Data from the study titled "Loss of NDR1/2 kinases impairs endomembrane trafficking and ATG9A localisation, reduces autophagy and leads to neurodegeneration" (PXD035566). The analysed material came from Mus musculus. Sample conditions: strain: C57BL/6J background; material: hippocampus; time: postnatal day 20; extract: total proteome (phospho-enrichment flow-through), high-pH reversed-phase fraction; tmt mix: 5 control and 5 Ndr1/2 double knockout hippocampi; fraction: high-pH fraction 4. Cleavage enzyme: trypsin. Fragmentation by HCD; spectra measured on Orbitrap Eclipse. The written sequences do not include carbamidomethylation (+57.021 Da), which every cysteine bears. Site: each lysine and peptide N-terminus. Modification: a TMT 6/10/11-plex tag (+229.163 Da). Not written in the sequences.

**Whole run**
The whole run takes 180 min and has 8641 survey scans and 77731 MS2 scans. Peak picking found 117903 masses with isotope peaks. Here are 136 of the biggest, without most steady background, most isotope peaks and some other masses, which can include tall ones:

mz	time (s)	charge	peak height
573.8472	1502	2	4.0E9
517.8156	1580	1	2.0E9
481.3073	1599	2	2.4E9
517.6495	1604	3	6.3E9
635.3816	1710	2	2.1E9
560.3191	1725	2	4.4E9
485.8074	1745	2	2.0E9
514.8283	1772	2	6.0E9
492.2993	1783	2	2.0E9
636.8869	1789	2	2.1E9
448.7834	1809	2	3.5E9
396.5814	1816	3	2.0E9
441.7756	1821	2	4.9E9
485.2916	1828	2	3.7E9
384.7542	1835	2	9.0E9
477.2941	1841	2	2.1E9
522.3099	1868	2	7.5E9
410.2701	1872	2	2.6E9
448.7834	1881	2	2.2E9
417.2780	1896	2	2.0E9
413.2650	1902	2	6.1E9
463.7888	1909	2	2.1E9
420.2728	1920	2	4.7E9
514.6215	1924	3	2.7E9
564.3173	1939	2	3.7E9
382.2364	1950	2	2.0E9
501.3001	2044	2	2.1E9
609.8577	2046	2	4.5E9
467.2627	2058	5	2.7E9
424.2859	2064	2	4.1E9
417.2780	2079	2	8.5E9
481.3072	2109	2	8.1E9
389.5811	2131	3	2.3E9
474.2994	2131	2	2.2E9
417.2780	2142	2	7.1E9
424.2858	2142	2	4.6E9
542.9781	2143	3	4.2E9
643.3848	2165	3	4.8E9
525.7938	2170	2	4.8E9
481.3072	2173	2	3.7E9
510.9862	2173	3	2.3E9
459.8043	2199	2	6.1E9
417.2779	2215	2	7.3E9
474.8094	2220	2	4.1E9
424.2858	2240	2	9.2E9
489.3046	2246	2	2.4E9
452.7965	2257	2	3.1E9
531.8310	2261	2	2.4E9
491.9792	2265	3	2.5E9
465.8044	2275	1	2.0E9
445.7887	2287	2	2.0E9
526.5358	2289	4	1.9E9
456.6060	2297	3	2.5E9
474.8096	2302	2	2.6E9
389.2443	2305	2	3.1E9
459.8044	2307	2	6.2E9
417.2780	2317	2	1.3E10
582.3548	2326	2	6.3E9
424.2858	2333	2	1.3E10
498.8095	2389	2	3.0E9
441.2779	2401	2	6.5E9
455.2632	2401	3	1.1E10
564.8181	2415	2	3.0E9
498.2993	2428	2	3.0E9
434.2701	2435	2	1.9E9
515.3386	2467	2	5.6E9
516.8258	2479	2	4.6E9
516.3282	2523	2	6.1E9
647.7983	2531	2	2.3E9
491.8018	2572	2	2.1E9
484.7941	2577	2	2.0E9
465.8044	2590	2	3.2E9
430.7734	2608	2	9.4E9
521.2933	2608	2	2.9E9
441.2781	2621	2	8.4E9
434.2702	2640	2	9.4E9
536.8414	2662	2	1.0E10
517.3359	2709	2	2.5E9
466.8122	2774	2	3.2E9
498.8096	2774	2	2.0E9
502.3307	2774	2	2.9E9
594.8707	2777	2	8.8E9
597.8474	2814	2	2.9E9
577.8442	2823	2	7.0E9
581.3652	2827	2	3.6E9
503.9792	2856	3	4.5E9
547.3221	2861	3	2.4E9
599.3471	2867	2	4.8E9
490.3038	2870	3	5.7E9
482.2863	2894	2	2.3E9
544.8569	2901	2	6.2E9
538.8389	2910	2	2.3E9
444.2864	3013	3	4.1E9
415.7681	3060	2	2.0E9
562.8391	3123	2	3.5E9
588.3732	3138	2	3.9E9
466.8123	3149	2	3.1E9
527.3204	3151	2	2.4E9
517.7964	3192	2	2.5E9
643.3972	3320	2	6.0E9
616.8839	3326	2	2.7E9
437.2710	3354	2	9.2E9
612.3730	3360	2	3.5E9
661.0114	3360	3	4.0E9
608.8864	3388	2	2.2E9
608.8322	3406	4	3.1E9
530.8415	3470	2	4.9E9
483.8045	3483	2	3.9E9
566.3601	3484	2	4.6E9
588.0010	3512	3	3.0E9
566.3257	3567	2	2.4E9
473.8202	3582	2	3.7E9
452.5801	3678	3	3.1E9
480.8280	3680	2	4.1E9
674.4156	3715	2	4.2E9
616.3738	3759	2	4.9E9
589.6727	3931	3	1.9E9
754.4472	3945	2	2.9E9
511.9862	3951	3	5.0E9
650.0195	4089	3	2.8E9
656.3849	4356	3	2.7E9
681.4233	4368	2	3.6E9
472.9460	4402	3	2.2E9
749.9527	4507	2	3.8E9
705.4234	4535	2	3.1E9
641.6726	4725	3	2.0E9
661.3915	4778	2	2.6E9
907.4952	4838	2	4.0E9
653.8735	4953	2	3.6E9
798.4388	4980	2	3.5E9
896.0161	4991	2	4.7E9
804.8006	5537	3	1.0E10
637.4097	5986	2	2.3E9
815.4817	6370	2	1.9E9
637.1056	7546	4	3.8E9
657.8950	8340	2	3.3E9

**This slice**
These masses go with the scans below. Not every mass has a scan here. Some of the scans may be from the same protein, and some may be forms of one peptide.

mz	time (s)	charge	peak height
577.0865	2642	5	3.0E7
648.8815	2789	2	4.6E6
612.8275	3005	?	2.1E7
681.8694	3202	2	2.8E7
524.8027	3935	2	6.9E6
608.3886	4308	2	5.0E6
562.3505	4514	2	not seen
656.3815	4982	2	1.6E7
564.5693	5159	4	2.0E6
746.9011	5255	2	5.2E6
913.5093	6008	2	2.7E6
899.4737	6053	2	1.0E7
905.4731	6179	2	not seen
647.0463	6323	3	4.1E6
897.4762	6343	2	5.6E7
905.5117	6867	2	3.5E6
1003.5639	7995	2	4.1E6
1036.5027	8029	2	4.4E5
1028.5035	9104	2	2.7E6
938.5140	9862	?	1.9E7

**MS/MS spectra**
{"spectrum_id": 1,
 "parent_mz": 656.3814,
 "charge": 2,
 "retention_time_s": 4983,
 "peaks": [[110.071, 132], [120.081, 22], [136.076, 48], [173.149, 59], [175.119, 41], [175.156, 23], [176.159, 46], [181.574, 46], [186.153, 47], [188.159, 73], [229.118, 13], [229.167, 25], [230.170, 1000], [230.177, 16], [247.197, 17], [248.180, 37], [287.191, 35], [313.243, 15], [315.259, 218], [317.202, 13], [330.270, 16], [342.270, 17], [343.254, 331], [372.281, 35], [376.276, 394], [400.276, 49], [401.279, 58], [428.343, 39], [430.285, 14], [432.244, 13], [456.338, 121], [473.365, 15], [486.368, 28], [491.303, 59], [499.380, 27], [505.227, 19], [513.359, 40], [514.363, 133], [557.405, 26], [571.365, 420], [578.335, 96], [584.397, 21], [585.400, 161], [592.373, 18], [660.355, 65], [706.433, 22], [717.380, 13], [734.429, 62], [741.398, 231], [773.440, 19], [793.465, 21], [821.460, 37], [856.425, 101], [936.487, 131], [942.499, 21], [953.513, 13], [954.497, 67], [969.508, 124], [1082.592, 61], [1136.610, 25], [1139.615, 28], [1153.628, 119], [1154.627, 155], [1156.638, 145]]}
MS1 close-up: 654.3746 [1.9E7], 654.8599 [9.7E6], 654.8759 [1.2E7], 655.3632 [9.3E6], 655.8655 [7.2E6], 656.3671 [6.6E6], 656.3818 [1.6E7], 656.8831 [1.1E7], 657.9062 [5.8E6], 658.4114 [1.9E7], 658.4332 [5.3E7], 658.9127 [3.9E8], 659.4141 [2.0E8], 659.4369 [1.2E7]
Best hit: LLDYSDK
Confidence in the match: 0.99
Protein: Leucine-rich repeat-containing protein 40 (Lrrc40, Q9CRC8)
Fragment annotation: 136.076 = immonium Y | 229.118 = LD internal | 230.170 = whole tag | 315.259 = a1 | 343.254 = b1 | 376.276 = y1 | 428.343 = a2 | 456.338 = b2 | 491.303 = y2 | 571.365 = b3 | 578.335 = y3 | 706.433 = a4 | 734.429 = b4 | 741.398 = y4 | 793.465 = a5 | 821.460 = b5 | 856.425 = y5 | 936.487 = b6 | 969.508 = y6

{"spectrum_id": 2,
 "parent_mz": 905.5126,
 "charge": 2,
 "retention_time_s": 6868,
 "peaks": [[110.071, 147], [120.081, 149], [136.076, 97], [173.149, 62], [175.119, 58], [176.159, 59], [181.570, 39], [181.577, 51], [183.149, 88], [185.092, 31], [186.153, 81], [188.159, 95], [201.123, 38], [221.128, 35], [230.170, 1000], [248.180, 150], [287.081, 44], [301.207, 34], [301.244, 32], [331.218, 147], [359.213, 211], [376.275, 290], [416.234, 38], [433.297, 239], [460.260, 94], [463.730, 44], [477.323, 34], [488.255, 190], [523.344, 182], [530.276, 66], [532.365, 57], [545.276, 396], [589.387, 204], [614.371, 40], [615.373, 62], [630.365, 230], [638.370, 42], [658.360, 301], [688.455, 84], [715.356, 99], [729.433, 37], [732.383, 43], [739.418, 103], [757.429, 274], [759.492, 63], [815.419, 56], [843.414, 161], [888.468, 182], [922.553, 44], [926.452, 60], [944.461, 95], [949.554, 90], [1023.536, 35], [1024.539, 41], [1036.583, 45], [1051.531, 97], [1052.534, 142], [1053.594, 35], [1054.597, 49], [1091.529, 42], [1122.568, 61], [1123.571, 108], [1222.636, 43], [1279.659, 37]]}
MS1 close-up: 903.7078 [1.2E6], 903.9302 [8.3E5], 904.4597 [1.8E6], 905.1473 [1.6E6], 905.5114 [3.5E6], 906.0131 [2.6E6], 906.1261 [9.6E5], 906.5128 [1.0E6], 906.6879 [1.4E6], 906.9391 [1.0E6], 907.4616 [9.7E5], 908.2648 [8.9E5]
Best hit: EEGIVMYAVGVGK
Confidence in the match: 0.99
Protein: Matrilin-4 (Matn4, O89029)
Fragment annotation: 136.076 = immonium Y | 230.170 = whole tag | 331.218 = a1 | 359.213 = b1 | 376.275 = y1 | 433.297 = y2 | 460.260 = a2 | 488.255 = b2 | 532.365 = y3 | 545.276 = b3 | 589.387 = y4 | 630.365 = a4 | 658.360 = b4 | 688.455 = y5 | 729.433 = a5 | 739.418 = b5-H2O | 757.429 = b5 | 759.492 = y6 | 888.468 = b6 | 922.553 = y7 | 1023.536 = a7 | 1024.539 = a7 13C | 1051.531 = b7 | 1053.594 = y8 | 1122.568 = b8

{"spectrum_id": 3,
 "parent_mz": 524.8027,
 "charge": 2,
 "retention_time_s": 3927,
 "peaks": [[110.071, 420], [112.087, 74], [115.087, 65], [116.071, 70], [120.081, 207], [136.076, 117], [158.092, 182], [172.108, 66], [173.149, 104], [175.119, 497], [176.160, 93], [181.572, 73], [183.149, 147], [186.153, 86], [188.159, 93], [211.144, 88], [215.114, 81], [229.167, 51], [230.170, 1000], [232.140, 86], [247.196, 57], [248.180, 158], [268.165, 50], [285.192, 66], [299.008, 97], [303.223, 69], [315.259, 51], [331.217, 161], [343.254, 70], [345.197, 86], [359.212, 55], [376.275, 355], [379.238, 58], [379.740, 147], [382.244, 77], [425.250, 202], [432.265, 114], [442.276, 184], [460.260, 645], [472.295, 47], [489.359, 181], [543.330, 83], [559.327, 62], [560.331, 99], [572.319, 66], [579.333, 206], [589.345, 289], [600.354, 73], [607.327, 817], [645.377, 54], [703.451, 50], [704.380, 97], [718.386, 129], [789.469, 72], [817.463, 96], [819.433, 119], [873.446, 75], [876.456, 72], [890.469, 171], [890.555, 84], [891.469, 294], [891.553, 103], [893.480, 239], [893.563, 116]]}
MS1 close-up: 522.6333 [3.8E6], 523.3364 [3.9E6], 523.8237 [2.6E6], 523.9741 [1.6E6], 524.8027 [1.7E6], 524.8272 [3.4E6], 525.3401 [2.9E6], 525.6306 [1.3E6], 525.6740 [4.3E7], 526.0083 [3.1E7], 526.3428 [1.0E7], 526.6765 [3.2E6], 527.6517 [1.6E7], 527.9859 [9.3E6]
Best hit: TEFPLGR
Confidence in the match: 0.99
Protein: Matrilin-4 (Matn4, O89029)
Fragment annotation: 112.087 = immonium R-NH3 | 120.081 = immonium F | 158.092 = y1-NH3 | 175.119 = y1 | 183.149 = PL-CO internal | 211.144 = PL internal | 215.114 = y2-NH3 | 230.170 = whole tag | 232.140 = y2 | 268.165 = PLG internal | 303.223 = a1 | 331.217 = b1 | 425.250 = y4-NH3 | 432.265 = a2 | 442.276 = y4 | 460.260 = b2 | 572.319 = y5-NH3 | 579.333 = a3 | 589.345 = y5 | 607.327 = b3 | 704.380 = b4 | 718.386 = y6 | 789.469 = a5 | 817.463 = b5

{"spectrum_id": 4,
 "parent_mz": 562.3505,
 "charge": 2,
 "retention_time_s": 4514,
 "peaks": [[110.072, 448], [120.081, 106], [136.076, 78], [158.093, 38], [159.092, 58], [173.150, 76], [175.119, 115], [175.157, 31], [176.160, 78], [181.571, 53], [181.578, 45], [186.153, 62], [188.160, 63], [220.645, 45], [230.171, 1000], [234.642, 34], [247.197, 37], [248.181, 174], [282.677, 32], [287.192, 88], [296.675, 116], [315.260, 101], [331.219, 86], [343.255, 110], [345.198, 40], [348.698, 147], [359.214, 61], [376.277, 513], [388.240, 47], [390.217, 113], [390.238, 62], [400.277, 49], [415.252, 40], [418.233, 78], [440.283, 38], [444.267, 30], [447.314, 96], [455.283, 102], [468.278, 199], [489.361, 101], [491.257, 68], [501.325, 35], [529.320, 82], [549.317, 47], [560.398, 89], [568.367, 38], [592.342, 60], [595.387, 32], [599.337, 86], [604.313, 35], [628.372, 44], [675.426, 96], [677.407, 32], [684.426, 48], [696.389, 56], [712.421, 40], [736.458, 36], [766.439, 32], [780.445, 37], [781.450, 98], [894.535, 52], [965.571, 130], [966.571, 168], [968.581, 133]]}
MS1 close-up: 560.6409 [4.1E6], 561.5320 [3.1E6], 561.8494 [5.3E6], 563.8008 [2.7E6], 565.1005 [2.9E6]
Best hit: no reliable match

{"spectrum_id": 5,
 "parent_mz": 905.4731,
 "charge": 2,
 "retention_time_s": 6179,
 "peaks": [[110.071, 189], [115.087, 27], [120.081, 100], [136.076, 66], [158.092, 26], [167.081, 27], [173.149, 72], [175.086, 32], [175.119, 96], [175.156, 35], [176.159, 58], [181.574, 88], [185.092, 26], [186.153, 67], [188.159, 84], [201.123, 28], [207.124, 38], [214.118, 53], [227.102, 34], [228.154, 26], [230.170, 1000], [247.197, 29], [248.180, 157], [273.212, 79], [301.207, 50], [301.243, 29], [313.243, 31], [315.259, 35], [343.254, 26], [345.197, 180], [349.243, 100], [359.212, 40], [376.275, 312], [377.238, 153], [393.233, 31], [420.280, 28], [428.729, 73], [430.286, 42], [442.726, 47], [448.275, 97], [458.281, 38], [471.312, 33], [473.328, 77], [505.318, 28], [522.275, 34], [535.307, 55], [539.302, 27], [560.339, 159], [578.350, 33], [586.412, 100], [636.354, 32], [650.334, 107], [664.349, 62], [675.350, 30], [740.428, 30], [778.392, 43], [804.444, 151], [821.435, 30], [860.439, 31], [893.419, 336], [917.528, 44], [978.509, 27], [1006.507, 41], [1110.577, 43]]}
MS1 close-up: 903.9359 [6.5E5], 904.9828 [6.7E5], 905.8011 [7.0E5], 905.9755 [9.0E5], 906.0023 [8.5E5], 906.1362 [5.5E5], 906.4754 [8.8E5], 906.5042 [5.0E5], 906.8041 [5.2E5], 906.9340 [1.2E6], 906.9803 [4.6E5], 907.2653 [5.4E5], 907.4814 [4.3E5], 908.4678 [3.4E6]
Best hit: FASENDLPEW[Oxidation]K
Confidence in the match: 0.90
Protein: Ran-specific GTPase-activating protein (Ranbp1, P34022)
Fragment annotation: 120.081 = immonium F | 230.170 = whole tag | 349.243 = a1 | 376.275 = y1 | 377.238 = b1 | 420.280 = a2 | 448.275 = b2 | 535.307 = b3 | 560.339 = y2-H2O | 578.350 = y2 | 636.354 = a4 | 664.349 = b4 | 778.392 = b5 | 804.444 = y4 | 893.419 = b6 | 917.528 = y5 | 978.509 = a7 | 1006.507 = b7

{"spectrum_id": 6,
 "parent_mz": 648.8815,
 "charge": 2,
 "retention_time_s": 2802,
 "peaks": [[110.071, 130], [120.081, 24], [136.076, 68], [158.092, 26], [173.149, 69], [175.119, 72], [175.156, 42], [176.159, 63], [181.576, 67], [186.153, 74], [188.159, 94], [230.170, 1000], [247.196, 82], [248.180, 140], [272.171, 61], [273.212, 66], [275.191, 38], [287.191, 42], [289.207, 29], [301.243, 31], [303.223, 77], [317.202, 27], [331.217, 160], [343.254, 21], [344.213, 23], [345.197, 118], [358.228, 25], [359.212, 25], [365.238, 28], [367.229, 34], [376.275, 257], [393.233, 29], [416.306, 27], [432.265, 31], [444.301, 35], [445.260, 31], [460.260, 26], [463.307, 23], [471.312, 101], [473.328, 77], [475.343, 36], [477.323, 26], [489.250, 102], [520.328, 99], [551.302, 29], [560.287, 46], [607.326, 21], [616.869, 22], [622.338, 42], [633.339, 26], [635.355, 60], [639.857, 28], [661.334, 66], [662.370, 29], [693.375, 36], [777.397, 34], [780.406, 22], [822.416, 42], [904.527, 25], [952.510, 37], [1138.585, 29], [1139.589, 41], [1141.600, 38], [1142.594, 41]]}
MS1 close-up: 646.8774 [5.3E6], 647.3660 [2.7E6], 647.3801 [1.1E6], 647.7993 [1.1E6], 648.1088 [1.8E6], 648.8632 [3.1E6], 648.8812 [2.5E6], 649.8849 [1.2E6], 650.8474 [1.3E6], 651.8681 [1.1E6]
Best hit: YGTAAEVK
Confidence in the match: 0.90
Protein: Matrilin-4 (Matn4, O89029)
Fragment annotation: 136.076 = immonium Y | 230.170 = whole tag | 365.238 = a1 | 376.275 = y1 | 393.233 = b1 | 475.343 = y2 | 551.302 = b3 | 622.338 = b4 | 693.375 = b5 | 822.416 = b6 | 904.527 = y7

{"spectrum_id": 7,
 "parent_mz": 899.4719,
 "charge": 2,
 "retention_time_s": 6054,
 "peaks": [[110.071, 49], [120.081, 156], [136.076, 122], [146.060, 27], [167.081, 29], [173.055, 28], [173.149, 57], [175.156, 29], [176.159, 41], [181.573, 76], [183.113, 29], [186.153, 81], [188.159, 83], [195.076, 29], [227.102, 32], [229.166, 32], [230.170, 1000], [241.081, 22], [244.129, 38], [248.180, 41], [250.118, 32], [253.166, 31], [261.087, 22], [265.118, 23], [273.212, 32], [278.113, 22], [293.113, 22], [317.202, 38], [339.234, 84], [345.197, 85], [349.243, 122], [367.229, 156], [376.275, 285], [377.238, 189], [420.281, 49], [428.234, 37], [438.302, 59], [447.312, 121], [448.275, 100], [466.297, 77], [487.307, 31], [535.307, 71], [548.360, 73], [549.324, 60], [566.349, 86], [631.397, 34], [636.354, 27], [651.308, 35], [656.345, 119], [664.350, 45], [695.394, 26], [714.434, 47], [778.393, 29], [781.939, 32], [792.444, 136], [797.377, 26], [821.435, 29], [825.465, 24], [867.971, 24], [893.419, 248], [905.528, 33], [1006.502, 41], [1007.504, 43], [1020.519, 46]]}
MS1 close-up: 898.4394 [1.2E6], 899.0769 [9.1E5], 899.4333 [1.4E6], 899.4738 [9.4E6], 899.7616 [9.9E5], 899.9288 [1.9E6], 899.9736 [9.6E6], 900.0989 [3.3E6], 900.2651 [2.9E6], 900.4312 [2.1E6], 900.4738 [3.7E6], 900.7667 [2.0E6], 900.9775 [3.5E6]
Compared with scan 5, this peptide measures about 12.00 Da lighter. Shared peaks include scan 5's b1, b2, b3, b4, b5, b6, b7 and y1. Shifted by that mass: scan 5's y2 to 566.349, y4 to 792.444, y5 to 905.528.
Best hit: FASENDLPEW[Trp->Kynurenin]K
Confidence in the match: 0.90
Protein: Ran-specific GTPase-activating protein (Ranbp1, P34022)
Fragment annotation: 120.081 = immonium F | 230.170 = whole tag | 349.243 = a1 | 376.275 = y1 | 377.238 = b1 | 420.281 = a2 | 448.275 = b2 | 535.307 = b3 | 549.324 = y2-NH3 | 566.349 = y2 | 636.354 = a4 | 664.350 = b4 | 695.394 = y3 | 778.393 = b5 | 792.444 = y4 | 893.419 = b6 | 905.528 = y5 | 1006.502 = b7 | 1007.504 = b7 13C

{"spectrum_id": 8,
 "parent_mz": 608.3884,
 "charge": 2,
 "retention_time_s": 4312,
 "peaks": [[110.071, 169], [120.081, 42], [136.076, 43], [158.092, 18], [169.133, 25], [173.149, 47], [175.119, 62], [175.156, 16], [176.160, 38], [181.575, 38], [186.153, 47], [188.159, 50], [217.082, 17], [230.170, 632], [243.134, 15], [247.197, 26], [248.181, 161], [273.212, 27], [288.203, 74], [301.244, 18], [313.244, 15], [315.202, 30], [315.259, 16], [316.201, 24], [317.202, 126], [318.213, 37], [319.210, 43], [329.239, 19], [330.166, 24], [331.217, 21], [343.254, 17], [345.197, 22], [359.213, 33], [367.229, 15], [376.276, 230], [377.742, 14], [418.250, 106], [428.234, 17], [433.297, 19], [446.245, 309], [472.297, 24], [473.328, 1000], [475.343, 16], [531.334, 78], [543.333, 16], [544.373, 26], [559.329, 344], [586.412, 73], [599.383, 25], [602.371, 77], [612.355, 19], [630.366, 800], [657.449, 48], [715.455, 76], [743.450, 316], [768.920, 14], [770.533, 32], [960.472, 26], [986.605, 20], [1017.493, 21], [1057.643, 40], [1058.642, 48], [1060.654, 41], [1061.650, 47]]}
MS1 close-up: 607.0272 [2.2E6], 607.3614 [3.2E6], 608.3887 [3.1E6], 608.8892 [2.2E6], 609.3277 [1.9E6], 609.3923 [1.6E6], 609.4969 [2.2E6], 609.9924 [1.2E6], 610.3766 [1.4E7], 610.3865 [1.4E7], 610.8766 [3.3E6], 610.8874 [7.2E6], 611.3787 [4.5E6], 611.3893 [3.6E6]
Best hit: SELAIPK
Confidence in the match: 0.99
Protein: Junctophilin-1 (Jph1, Q9ET80)
Fragment annotation: 230.170 = whole tag | 243.134 = EL internal | 317.202 = b1 | 376.276 = y1 | 418.250 = a2 | 428.234 = b2-H2O | 446.245 = b2 | 473.328 = y2 | 531.334 = a3 | 559.329 = b3 | 586.412 = y3 | 599.383 = prec-H2O^2 | 602.371 = a4 | 612.355 = b4-H2O | 630.366 = b4 | 657.449 = y4 | 715.455 = a5 | 743.450 = b5 | 770.533 = y5

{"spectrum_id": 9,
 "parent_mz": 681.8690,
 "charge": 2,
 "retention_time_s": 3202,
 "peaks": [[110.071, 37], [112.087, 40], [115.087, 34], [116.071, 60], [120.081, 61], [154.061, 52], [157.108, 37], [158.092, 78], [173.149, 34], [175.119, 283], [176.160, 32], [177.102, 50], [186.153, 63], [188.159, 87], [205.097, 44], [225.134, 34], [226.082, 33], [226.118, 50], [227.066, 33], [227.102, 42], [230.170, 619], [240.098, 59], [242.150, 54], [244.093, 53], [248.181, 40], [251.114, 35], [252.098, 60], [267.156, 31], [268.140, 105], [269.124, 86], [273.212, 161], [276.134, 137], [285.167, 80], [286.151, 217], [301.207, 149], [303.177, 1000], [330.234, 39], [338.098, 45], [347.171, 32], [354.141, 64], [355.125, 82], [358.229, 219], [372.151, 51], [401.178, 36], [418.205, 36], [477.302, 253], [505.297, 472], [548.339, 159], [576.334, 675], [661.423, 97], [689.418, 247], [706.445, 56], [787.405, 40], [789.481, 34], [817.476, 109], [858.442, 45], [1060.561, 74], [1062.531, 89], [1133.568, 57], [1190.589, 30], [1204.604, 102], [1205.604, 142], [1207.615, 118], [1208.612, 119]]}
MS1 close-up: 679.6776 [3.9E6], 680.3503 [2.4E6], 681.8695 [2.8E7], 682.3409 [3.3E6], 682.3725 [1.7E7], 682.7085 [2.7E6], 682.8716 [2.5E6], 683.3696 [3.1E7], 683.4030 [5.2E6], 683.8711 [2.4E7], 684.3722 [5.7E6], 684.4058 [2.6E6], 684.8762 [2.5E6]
Best hit: AGFALQQDQR
Confidence in the match: 0.99
Protein: Matrilin-4 (Matn4, O89029)
Fragment annotation: 112.087 = immonium R-NH3 | 120.081 = immonium F | 157.108 = y1-H2O | 158.092 = y1-NH3 | 175.119 = y1 | 177.102 = GF-CO internal | 205.097 = GF internal | 230.170 = whole tag | 242.150 = LQ internal | 244.093 = QD internal | 273.212 = a1 | 276.134 = GFA internal | 285.167 = y2-H2O | 286.151 = y2-NH3 | 301.207 = b1 | 303.177 = y2 | 330.234 = a2 | 358.229 = b2 | 372.151 = QQD internal | 401.178 = y3-NH3 | 418.205 = y3 | 477.302 = a3 | 505.297 = b3 | 548.339 = a4 | 576.334 = b4 | 661.423 = a5 | 689.418 = b5 | 787.405 = y6 | 789.481 = a6 | 817.476 = b6 | 858.442 = y7 | 1060.561 = b8 | 1062.531 = y9

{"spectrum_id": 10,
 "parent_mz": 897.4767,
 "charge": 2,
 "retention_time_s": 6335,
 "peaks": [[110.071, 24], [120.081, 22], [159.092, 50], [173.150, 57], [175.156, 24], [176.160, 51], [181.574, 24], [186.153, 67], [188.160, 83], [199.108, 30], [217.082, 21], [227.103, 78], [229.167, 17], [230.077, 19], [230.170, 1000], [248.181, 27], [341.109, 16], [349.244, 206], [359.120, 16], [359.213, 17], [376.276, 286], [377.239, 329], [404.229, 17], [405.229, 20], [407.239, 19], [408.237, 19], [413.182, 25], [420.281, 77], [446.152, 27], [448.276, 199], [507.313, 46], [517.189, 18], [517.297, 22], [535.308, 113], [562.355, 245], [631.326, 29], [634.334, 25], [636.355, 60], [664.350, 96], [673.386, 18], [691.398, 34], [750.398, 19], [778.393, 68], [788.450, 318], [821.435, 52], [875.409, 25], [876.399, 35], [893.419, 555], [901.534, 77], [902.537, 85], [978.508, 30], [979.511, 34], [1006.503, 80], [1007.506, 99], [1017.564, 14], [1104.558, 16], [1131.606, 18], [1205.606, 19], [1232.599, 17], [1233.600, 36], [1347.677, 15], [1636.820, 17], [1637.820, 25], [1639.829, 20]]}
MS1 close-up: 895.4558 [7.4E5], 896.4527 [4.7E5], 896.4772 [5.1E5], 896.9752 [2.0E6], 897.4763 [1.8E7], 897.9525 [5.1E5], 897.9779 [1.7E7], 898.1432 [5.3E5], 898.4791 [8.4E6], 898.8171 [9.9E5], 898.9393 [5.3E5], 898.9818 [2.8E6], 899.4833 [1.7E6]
Against scan 7, the neutral mass is about 3.99 Da lighter. Shared peaks include that scan's b1, b2, b3, b4, b5, b6, b7 and y1. Moved by the same mass: scan 7's y2 to 562.355, y3 to 691.398, y4 to 788.450, y5 to 901.534.
Best hit: FASENDLPEWK
Confidence in the match: 0.99
Protein: Ran-specific GTPase-activating protein (Ranbp1, P34022)
Fragment annotation: 120.081 = immonium F | 159.092 = immonium W | 199.108 = PE-CO internal | 217.082 = SE internal | 227.103 = PE internal | 230.077 = ND internal | 230.170 = whole tag | 341.109 = END-H2O internal | 349.244 = a1 | 359.120 = END internal | 376.276 = y1 | 377.239 = b1 | 413.182 = PEW internal | 420.281 = a2 | 446.152 = SEND internal | 448.276 = b2 | 507.313 = a3 | 517.297 = b3-H2O | 535.308 = b3 | 562.355 = y2 | 636.355 = a4 | 664.350 = b4 | 673.386 = y3-H2O | 691.398 = y3 | 750.398 = a5 | 778.393 = b5 | 788.450 = y4 | 875.409 = b6-H2O | 876.399 = b6-NH3 | 893.419 = b6 | 901.534 = y5 | 902.537 = y5 13C | 978.508 = a7 | 979.511 = a7 13C | 1006.503 = b7 | 1007.506 = b7 13C | 1232.599 = b9

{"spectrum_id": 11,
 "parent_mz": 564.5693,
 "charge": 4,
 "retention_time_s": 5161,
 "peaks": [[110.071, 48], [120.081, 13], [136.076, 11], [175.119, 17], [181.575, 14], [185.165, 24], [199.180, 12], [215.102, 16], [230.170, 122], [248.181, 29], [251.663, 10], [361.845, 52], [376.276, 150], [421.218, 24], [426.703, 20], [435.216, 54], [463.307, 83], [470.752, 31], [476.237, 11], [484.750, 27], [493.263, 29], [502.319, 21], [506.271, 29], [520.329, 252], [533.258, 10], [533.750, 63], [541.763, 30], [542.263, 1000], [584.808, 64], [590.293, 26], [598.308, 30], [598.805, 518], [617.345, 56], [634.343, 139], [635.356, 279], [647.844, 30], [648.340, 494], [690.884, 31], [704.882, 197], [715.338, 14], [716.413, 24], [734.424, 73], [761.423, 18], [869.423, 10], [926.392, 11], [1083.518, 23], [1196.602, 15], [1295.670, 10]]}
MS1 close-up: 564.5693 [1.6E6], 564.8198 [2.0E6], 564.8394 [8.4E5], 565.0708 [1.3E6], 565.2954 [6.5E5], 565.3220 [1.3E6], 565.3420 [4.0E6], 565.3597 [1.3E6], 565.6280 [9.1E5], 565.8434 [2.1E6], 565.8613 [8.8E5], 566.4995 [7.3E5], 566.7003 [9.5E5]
Best hit: CREGHVDLVLLVDGSK
Confidence in the match: 0.99
Protein: Matrilin-4 (Matn4, O89029)
Fragment annotation: 110.071 = immonium H | 215.102 = VD internal | 230.170 = whole tag | 251.663 = y3-H2O^2 | 361.845 = b7^3 | 376.276 = y1 | 426.703 = b5-NH3^2 | 435.216 = b5^2 | 463.307 = y2 | 476.237 = b6-NH3^2 | 484.750 = b6^2 | 502.319 = y3-H2O | 520.329 = y3 | 533.258 = b7-H2O^2 | 533.750 = b7-NH3^2 | 542.263 = b7^2 | 590.293 = b8-NH3^2 | 598.805 = b8^2 | 617.345 = y4-H2O | 635.356 = y4 | 648.340 = b9^2 | 704.882 = b10^2 | 715.338 = b4-NH3 | 716.413 = y5-H2O | 734.424 = y5 | 761.423 = b11^2 | 869.423 = b5 | 1083.518 = b7 | 1196.602 = b8 | 1295.670 = b9

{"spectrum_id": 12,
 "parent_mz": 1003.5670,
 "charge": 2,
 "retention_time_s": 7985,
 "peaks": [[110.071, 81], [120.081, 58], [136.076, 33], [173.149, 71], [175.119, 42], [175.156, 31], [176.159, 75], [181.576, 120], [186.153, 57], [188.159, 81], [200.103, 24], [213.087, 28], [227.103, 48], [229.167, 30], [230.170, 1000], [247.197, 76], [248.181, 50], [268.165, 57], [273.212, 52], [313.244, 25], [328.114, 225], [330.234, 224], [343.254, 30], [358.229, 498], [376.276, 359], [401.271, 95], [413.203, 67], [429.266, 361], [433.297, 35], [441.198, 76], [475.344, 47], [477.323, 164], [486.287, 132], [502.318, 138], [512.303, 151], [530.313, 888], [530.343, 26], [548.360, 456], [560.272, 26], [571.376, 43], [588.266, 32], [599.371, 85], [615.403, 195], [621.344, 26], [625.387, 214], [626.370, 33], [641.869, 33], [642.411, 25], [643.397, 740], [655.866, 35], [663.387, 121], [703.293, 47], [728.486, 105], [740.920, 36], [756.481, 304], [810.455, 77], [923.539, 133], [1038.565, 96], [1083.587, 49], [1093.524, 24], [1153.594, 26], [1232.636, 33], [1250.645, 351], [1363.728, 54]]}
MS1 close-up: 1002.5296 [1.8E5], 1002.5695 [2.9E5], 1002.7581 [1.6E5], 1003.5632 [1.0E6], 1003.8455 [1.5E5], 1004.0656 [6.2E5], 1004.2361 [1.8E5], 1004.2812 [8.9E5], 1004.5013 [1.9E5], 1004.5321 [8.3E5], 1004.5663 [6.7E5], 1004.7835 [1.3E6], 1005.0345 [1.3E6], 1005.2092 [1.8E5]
Best hit: QATLIPDDLFDATK
Confidence in the match: 0.99
Protein: Leucine-rich repeat-containing protein 40 (Lrrc40, Q9CRC8)
Fragment annotation: 120.081 = immonium F | 213.087 = PD internal | 230.170 = whole tag | 328.114 = PDD internal | 330.234 = a1 | 358.229 = b1 | 376.276 = y1 | 401.271 = a2 | 429.266 = b2 | 441.198 = IPDD internal | 477.323 = y2 | 502.318 = a3 | 512.303 = b3-H2O | 530.313 = b3 | 548.360 = y3 | 588.266 = PDDLF internal | 615.403 = a4 | 625.387 = b4-H2O | 626.370 = b4-NH3 | 643.397 = b4 | 663.387 = y4 | 703.293 = PDDLFD internal | 728.486 = a5 | 756.481 = b5 | 810.455 = y5 | 923.539 = y6 | 1038.565 = y7 | 1083.587 = b8 | 1153.594 = y8 | 1232.636 = y9-H2O | 1250.645 = y9 | 1363.728 = y10

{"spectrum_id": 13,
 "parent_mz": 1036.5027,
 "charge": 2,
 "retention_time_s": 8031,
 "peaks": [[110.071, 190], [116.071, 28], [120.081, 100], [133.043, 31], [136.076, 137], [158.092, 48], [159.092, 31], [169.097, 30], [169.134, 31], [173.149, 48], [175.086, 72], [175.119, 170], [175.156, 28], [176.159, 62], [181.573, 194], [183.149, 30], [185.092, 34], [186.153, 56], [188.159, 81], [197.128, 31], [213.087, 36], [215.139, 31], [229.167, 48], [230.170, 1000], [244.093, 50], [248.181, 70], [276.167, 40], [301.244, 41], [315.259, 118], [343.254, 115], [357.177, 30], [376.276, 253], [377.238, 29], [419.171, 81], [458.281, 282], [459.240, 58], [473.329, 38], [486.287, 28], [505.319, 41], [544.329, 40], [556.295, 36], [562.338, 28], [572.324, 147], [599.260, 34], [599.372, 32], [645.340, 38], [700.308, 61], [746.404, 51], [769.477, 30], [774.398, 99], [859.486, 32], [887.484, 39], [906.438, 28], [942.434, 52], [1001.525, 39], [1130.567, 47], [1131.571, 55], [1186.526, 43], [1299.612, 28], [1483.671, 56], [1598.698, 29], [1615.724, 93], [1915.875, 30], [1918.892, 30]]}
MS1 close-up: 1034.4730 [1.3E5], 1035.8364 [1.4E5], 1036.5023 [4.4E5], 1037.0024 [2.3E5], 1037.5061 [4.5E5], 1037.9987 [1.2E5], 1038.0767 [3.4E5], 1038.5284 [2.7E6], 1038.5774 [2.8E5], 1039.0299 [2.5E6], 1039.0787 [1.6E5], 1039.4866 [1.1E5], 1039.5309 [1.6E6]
Best hit: LDNW[Oxidation]LNELETYCTR
Confidence in the match: 0.90
Protein: Ras-related protein Rab-18 (Rab18, P35293)
Fragment annotation: 133.043 = immonium C(cam) | 136.076 = immonium Y | 158.092 = y1-NH3 | 159.092 = immonium W | 175.119 = y1 | 230.170 = whole tag | 276.167 = y2 | 315.259 = a1 | 343.254 = b1 | 357.177 = LNE internal | 419.171 = y3-NH3 | 458.281 = b2 | 544.329 = a3 | 572.324 = b3 | 599.260 = y4 | 700.308 = y5 | 746.404 = a4 | 774.398 = b4 | 859.486 = a5 | 887.484 = b5 | 942.434 = y7 | 1001.525 = b6 | 1130.567 = b7 | 1131.571 = b7 13C

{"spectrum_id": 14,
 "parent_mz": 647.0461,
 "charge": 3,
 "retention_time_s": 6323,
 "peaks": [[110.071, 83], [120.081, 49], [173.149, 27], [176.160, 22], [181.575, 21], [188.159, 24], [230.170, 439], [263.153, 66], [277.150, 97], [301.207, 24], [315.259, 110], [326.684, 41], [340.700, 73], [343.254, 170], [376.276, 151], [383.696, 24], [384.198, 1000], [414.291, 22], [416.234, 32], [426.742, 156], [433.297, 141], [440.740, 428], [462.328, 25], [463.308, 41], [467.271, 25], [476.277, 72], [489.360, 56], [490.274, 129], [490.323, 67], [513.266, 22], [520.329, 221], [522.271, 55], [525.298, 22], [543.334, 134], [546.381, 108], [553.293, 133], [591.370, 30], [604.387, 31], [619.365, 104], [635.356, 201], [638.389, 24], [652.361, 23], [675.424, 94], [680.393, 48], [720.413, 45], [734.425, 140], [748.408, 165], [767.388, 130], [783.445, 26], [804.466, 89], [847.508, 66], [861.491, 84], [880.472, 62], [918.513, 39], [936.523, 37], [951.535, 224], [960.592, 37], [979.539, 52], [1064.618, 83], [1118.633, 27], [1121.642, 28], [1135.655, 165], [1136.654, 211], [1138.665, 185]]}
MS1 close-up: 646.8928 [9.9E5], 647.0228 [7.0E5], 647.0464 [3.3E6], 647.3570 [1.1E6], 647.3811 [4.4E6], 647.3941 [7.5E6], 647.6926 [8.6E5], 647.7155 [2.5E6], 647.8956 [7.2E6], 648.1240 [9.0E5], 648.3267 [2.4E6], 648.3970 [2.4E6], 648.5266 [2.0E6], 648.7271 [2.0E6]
Relative to scan 11, this peptide measures about 316.13 Da lighter. Shared peaks include scan 11's y1, y2, y3, y4 and y5. Moved by the same mass, divided by the ion's charge: scan 11's b5 to 553.293 (b3 here), b5^2 to 277.150 (b3^2 here), b6^2 to 326.684 (b4^2 here), b7 to 767.388 (b5 here), b7^2 to 384.198 (b5^2 here).
Best hit: EGHVDLVLLVDGSK
Confidence in the match: 0.99
Protein: Matrilin-4 (Matn4, O89029)
Fragment annotation: 110.071 = immonium H | 230.170 = whole tag | 277.150 = b3^2 | 326.684 = b4^2 | 376.276 = y1 | 384.198 = b5^2 | 416.234 = b2 | 440.740 = b6^2 | 463.308 = y2 | 490.274 = b7^2 | 520.329 = y3 | 525.298 = a3 | 553.293 = b3 | 635.356 = y4 | 652.361 = b4 | 734.425 = y5 | 767.388 = b5 | 847.508 = y6 | 880.472 = b6 | 960.592 = y7 | 979.539 = b7
Probably co-isolated: LFEELGK (2+), giving 433.297 = y2 | 490.323 = b2 | 546.381 = y3 | 619.365 = b3 | 675.424 = y4 | 748.408 = b4 | 804.466 = y5 | 861.491 = b5 | 918.513 = b6 | 951.535 = y6

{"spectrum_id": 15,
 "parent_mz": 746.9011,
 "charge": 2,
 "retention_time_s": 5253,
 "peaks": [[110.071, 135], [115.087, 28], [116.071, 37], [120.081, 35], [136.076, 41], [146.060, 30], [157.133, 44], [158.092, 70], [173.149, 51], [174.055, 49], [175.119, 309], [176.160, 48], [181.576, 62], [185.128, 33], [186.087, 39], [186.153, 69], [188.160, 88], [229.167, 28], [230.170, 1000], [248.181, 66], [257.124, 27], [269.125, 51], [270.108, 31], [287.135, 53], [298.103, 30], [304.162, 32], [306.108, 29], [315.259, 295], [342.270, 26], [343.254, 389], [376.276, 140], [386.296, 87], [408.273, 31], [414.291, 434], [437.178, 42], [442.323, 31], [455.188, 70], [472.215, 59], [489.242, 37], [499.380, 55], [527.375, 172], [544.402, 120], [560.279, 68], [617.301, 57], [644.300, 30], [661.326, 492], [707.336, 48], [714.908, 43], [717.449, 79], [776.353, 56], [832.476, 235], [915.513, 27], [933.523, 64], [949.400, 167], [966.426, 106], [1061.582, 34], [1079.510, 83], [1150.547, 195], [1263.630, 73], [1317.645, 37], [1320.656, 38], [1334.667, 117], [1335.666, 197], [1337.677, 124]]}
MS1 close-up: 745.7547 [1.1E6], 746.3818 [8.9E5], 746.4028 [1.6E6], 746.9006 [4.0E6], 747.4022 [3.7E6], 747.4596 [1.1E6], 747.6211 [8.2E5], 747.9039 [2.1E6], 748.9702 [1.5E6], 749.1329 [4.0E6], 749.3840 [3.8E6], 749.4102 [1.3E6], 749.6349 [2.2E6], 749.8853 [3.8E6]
Best hit: LAIW[Trp->Kynurenin]DTAGQER
Confidence in the match: 0.90
Protein: Ras-related protein Rab-18 (Rab18, P35293) (or a close relative)
Fragment annotation: 157.133 = AI-CO internal | 158.092 = y1-NH3 | 175.119 = y1 | 185.128 = AI internal | 186.087 = GQ internal | 230.170 = whole tag | 257.124 = AGQ internal | 287.135 = y2-NH3 | 304.162 = y2 | 306.108 = W[Trp->Kynurenin]D internal | 315.259 = a1 | 343.254 = b1 | 386.296 = a2 | 414.291 = b2 | 472.215 = y4-NH3 | 489.242 = y4 | 499.380 = a3 | 527.375 = b3 | 560.279 = y5 | 644.300 = y6-NH3 | 661.326 = y6 | 717.449 = b4 | 776.353 = y7 | 832.476 = b5 | 915.513 = b6-H2O | 933.523 = b6 | 949.400 = y8-NH3 | 966.426 = y8 | 1061.582 = b8 | 1079.510 = y9 | 1150.547 = y10

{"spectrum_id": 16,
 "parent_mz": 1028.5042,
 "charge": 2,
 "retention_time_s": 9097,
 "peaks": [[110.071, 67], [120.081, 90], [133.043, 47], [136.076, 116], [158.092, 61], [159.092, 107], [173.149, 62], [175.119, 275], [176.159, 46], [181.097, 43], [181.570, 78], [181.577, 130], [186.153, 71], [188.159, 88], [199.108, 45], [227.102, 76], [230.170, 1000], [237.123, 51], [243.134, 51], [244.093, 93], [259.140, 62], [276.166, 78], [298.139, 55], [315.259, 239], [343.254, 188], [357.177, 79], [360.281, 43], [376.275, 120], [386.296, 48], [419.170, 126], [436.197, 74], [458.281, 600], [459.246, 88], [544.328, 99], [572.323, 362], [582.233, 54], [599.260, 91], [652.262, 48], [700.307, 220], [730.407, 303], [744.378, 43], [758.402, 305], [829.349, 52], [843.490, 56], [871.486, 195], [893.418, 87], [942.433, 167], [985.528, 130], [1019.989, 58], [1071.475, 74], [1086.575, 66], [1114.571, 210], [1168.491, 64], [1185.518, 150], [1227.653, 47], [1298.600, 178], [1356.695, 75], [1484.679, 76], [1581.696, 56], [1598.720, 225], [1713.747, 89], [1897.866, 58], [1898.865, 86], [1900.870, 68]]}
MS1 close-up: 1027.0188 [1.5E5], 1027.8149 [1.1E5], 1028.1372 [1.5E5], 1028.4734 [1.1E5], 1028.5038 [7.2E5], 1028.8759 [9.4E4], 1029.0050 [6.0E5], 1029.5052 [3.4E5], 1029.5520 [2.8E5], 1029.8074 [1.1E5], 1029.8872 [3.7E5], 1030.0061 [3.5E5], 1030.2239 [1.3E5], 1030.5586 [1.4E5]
Compared with scan 13, the neutral mass is about 16.00 Da lighter. The peaks in common include that scan's b1, b2, b3, y1, y2, y4, y5 and y7. Shifted by that mass: scan 13's b4 to 758.402, b5 to 871.486, b6 to 985.528, b7 to 1114.571.
Best hit: LDNWLNELETYCTR
Confidence in the match: 0.99
Protein: Ras-related protein Rab-18 (Rab18, P35293)
Fragment annotation: 133.043 = immonium C(cam) | 136.076 = immonium Y | 158.092 = y1-NH3 | 159.092 = immonium W | 175.119 = y1 | 230.170 = whole tag | 243.134 = EL internal | 244.093 = NE internal | 259.140 = y2-NH3 | 276.166 = y2 | 315.259 = a1 | 343.254 = b1 | 357.177 = LNE internal | 419.170 = y3-NH3 | 436.197 = y3 | 458.281 = b2 | 544.328 = a3 | 572.323 = b3 | 582.233 = y4-NH3 | 599.260 = y4 | 700.307 = y5 | 730.407 = a4 | 758.402 = b4 | 829.349 = y6 | 843.490 = a5 | 871.486 = b5 | 942.433 = y7 | 985.528 = b6 | 1019.989 = prec-NH3^2 | 1071.475 = y8 | 1086.575 = a7 | 1114.571 = b7 | 1168.491 = y9-NH3 | 1185.518 = y9 | 1227.653 = b8 | 1298.600 = y10 | 1356.695 = b9 | 1484.679 = y11 | 1581.696 = y12-NH3 | 1598.720 = y12 | 1713.747 = y13

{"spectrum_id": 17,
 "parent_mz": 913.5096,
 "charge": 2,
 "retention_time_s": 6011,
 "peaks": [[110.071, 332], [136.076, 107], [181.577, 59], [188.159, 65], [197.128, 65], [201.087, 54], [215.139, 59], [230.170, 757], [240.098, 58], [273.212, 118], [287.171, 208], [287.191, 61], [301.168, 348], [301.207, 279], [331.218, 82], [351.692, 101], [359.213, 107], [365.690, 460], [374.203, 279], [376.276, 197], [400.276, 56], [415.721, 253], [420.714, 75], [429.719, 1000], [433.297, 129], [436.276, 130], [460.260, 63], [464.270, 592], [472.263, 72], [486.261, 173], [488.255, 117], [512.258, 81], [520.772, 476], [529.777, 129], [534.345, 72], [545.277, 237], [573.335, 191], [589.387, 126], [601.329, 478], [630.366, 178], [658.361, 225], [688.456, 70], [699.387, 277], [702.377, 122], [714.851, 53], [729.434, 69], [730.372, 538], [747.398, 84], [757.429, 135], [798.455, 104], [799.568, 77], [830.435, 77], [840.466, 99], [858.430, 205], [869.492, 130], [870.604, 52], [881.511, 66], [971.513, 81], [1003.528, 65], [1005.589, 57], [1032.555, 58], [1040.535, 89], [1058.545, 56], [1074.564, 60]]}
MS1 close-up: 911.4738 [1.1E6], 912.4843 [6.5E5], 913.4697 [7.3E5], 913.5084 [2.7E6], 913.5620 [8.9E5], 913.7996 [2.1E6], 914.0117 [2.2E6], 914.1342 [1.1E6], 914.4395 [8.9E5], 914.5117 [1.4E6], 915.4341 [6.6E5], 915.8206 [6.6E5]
Compared with scan 2, the neutral mass is about 15.99 Da heavier. The peaks in common include that scan's b2, b3, b4, b5, y1, y2, y4 and y5.
Best hit: EEGIVM[Oxidation]YAVGVGK
Confidence in the match: 0.90
Protein: Matrilin-4 (Matn4, O89029)
Fragment annotation: 136.076 = immonium Y | 230.170 = whole tag | 331.218 = a1 | 359.213 = b1 | 376.276 = y1 | 433.297 = y2 | 460.260 = a2 | 488.255 = b2 | 545.277 = b3 | 589.387 = y4 | 630.366 = a4 | 658.361 = b4 | 688.456 = y5 | 729.434 = a5 | 757.429 = b5 | 840.466 = b6-CH4SO | 881.511 = prec-CH4SO^2 | 1003.528 = b7-CH4SO | 1005.589 = y8-CH4SO | 1074.564 = b8-CH4SO

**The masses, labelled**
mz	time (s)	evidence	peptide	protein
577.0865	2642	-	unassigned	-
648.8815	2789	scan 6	YGTAAEVK	Matn4
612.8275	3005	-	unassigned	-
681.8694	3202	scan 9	AGFALQQDQR	Matn4
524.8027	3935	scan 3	TEFPLGR	Matn4
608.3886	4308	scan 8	SELAIPK	Jph1
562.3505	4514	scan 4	unassigned	-
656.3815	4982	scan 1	LLDYSDK	Lrrc40
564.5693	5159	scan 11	CREGHVDLVLLVDGSK	Matn4
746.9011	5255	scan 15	LAIW[Trp->Kynurenin]DTAGQER	Rab18 (or a close relative)
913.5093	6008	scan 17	EEGIVM[Oxidation]YAVGVGK	Matn4
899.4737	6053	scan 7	FASENDLPEW[Trp->Kynurenin]K	Ranbp1
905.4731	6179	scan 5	FASENDLPEW[Oxidation]K	Ranbp1
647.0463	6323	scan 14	EGHVDLVLLVDGSK	Matn4
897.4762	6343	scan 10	FASENDLPEWK	Ranbp1
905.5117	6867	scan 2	EEGIVMYAVGVGK	Matn4
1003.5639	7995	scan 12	QATLIPDDLFDATK	Lrrc40
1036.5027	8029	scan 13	LDNW[Oxidation]LNELETYCTR	Rab18
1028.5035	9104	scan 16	LDNWLNELETYCTR	Rab18
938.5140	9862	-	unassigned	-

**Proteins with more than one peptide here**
- Scans 1 and 12: 2 peptides of Leucine-rich repeat-containing protein 40 (Lrrc40, Q9CRC8). These scans cover residues 403-423 of its 602 residues.
- Scans 2, 3, 6, 9, 11, 14 and 17: 6 peptides of Matrilin-4 (Matn4, O89029). These scans cover residues 286-295, 382-397, 438-452 and 517-529 of its 624 residues.
- Scans 13, 15 and 16: 2 peptides of Ras-related protein Rab-18 (Rab18, P35293). These scans cover residues 59-69 and 99-112 of its 206 residues. 1 of the peptides could also come from a close relative.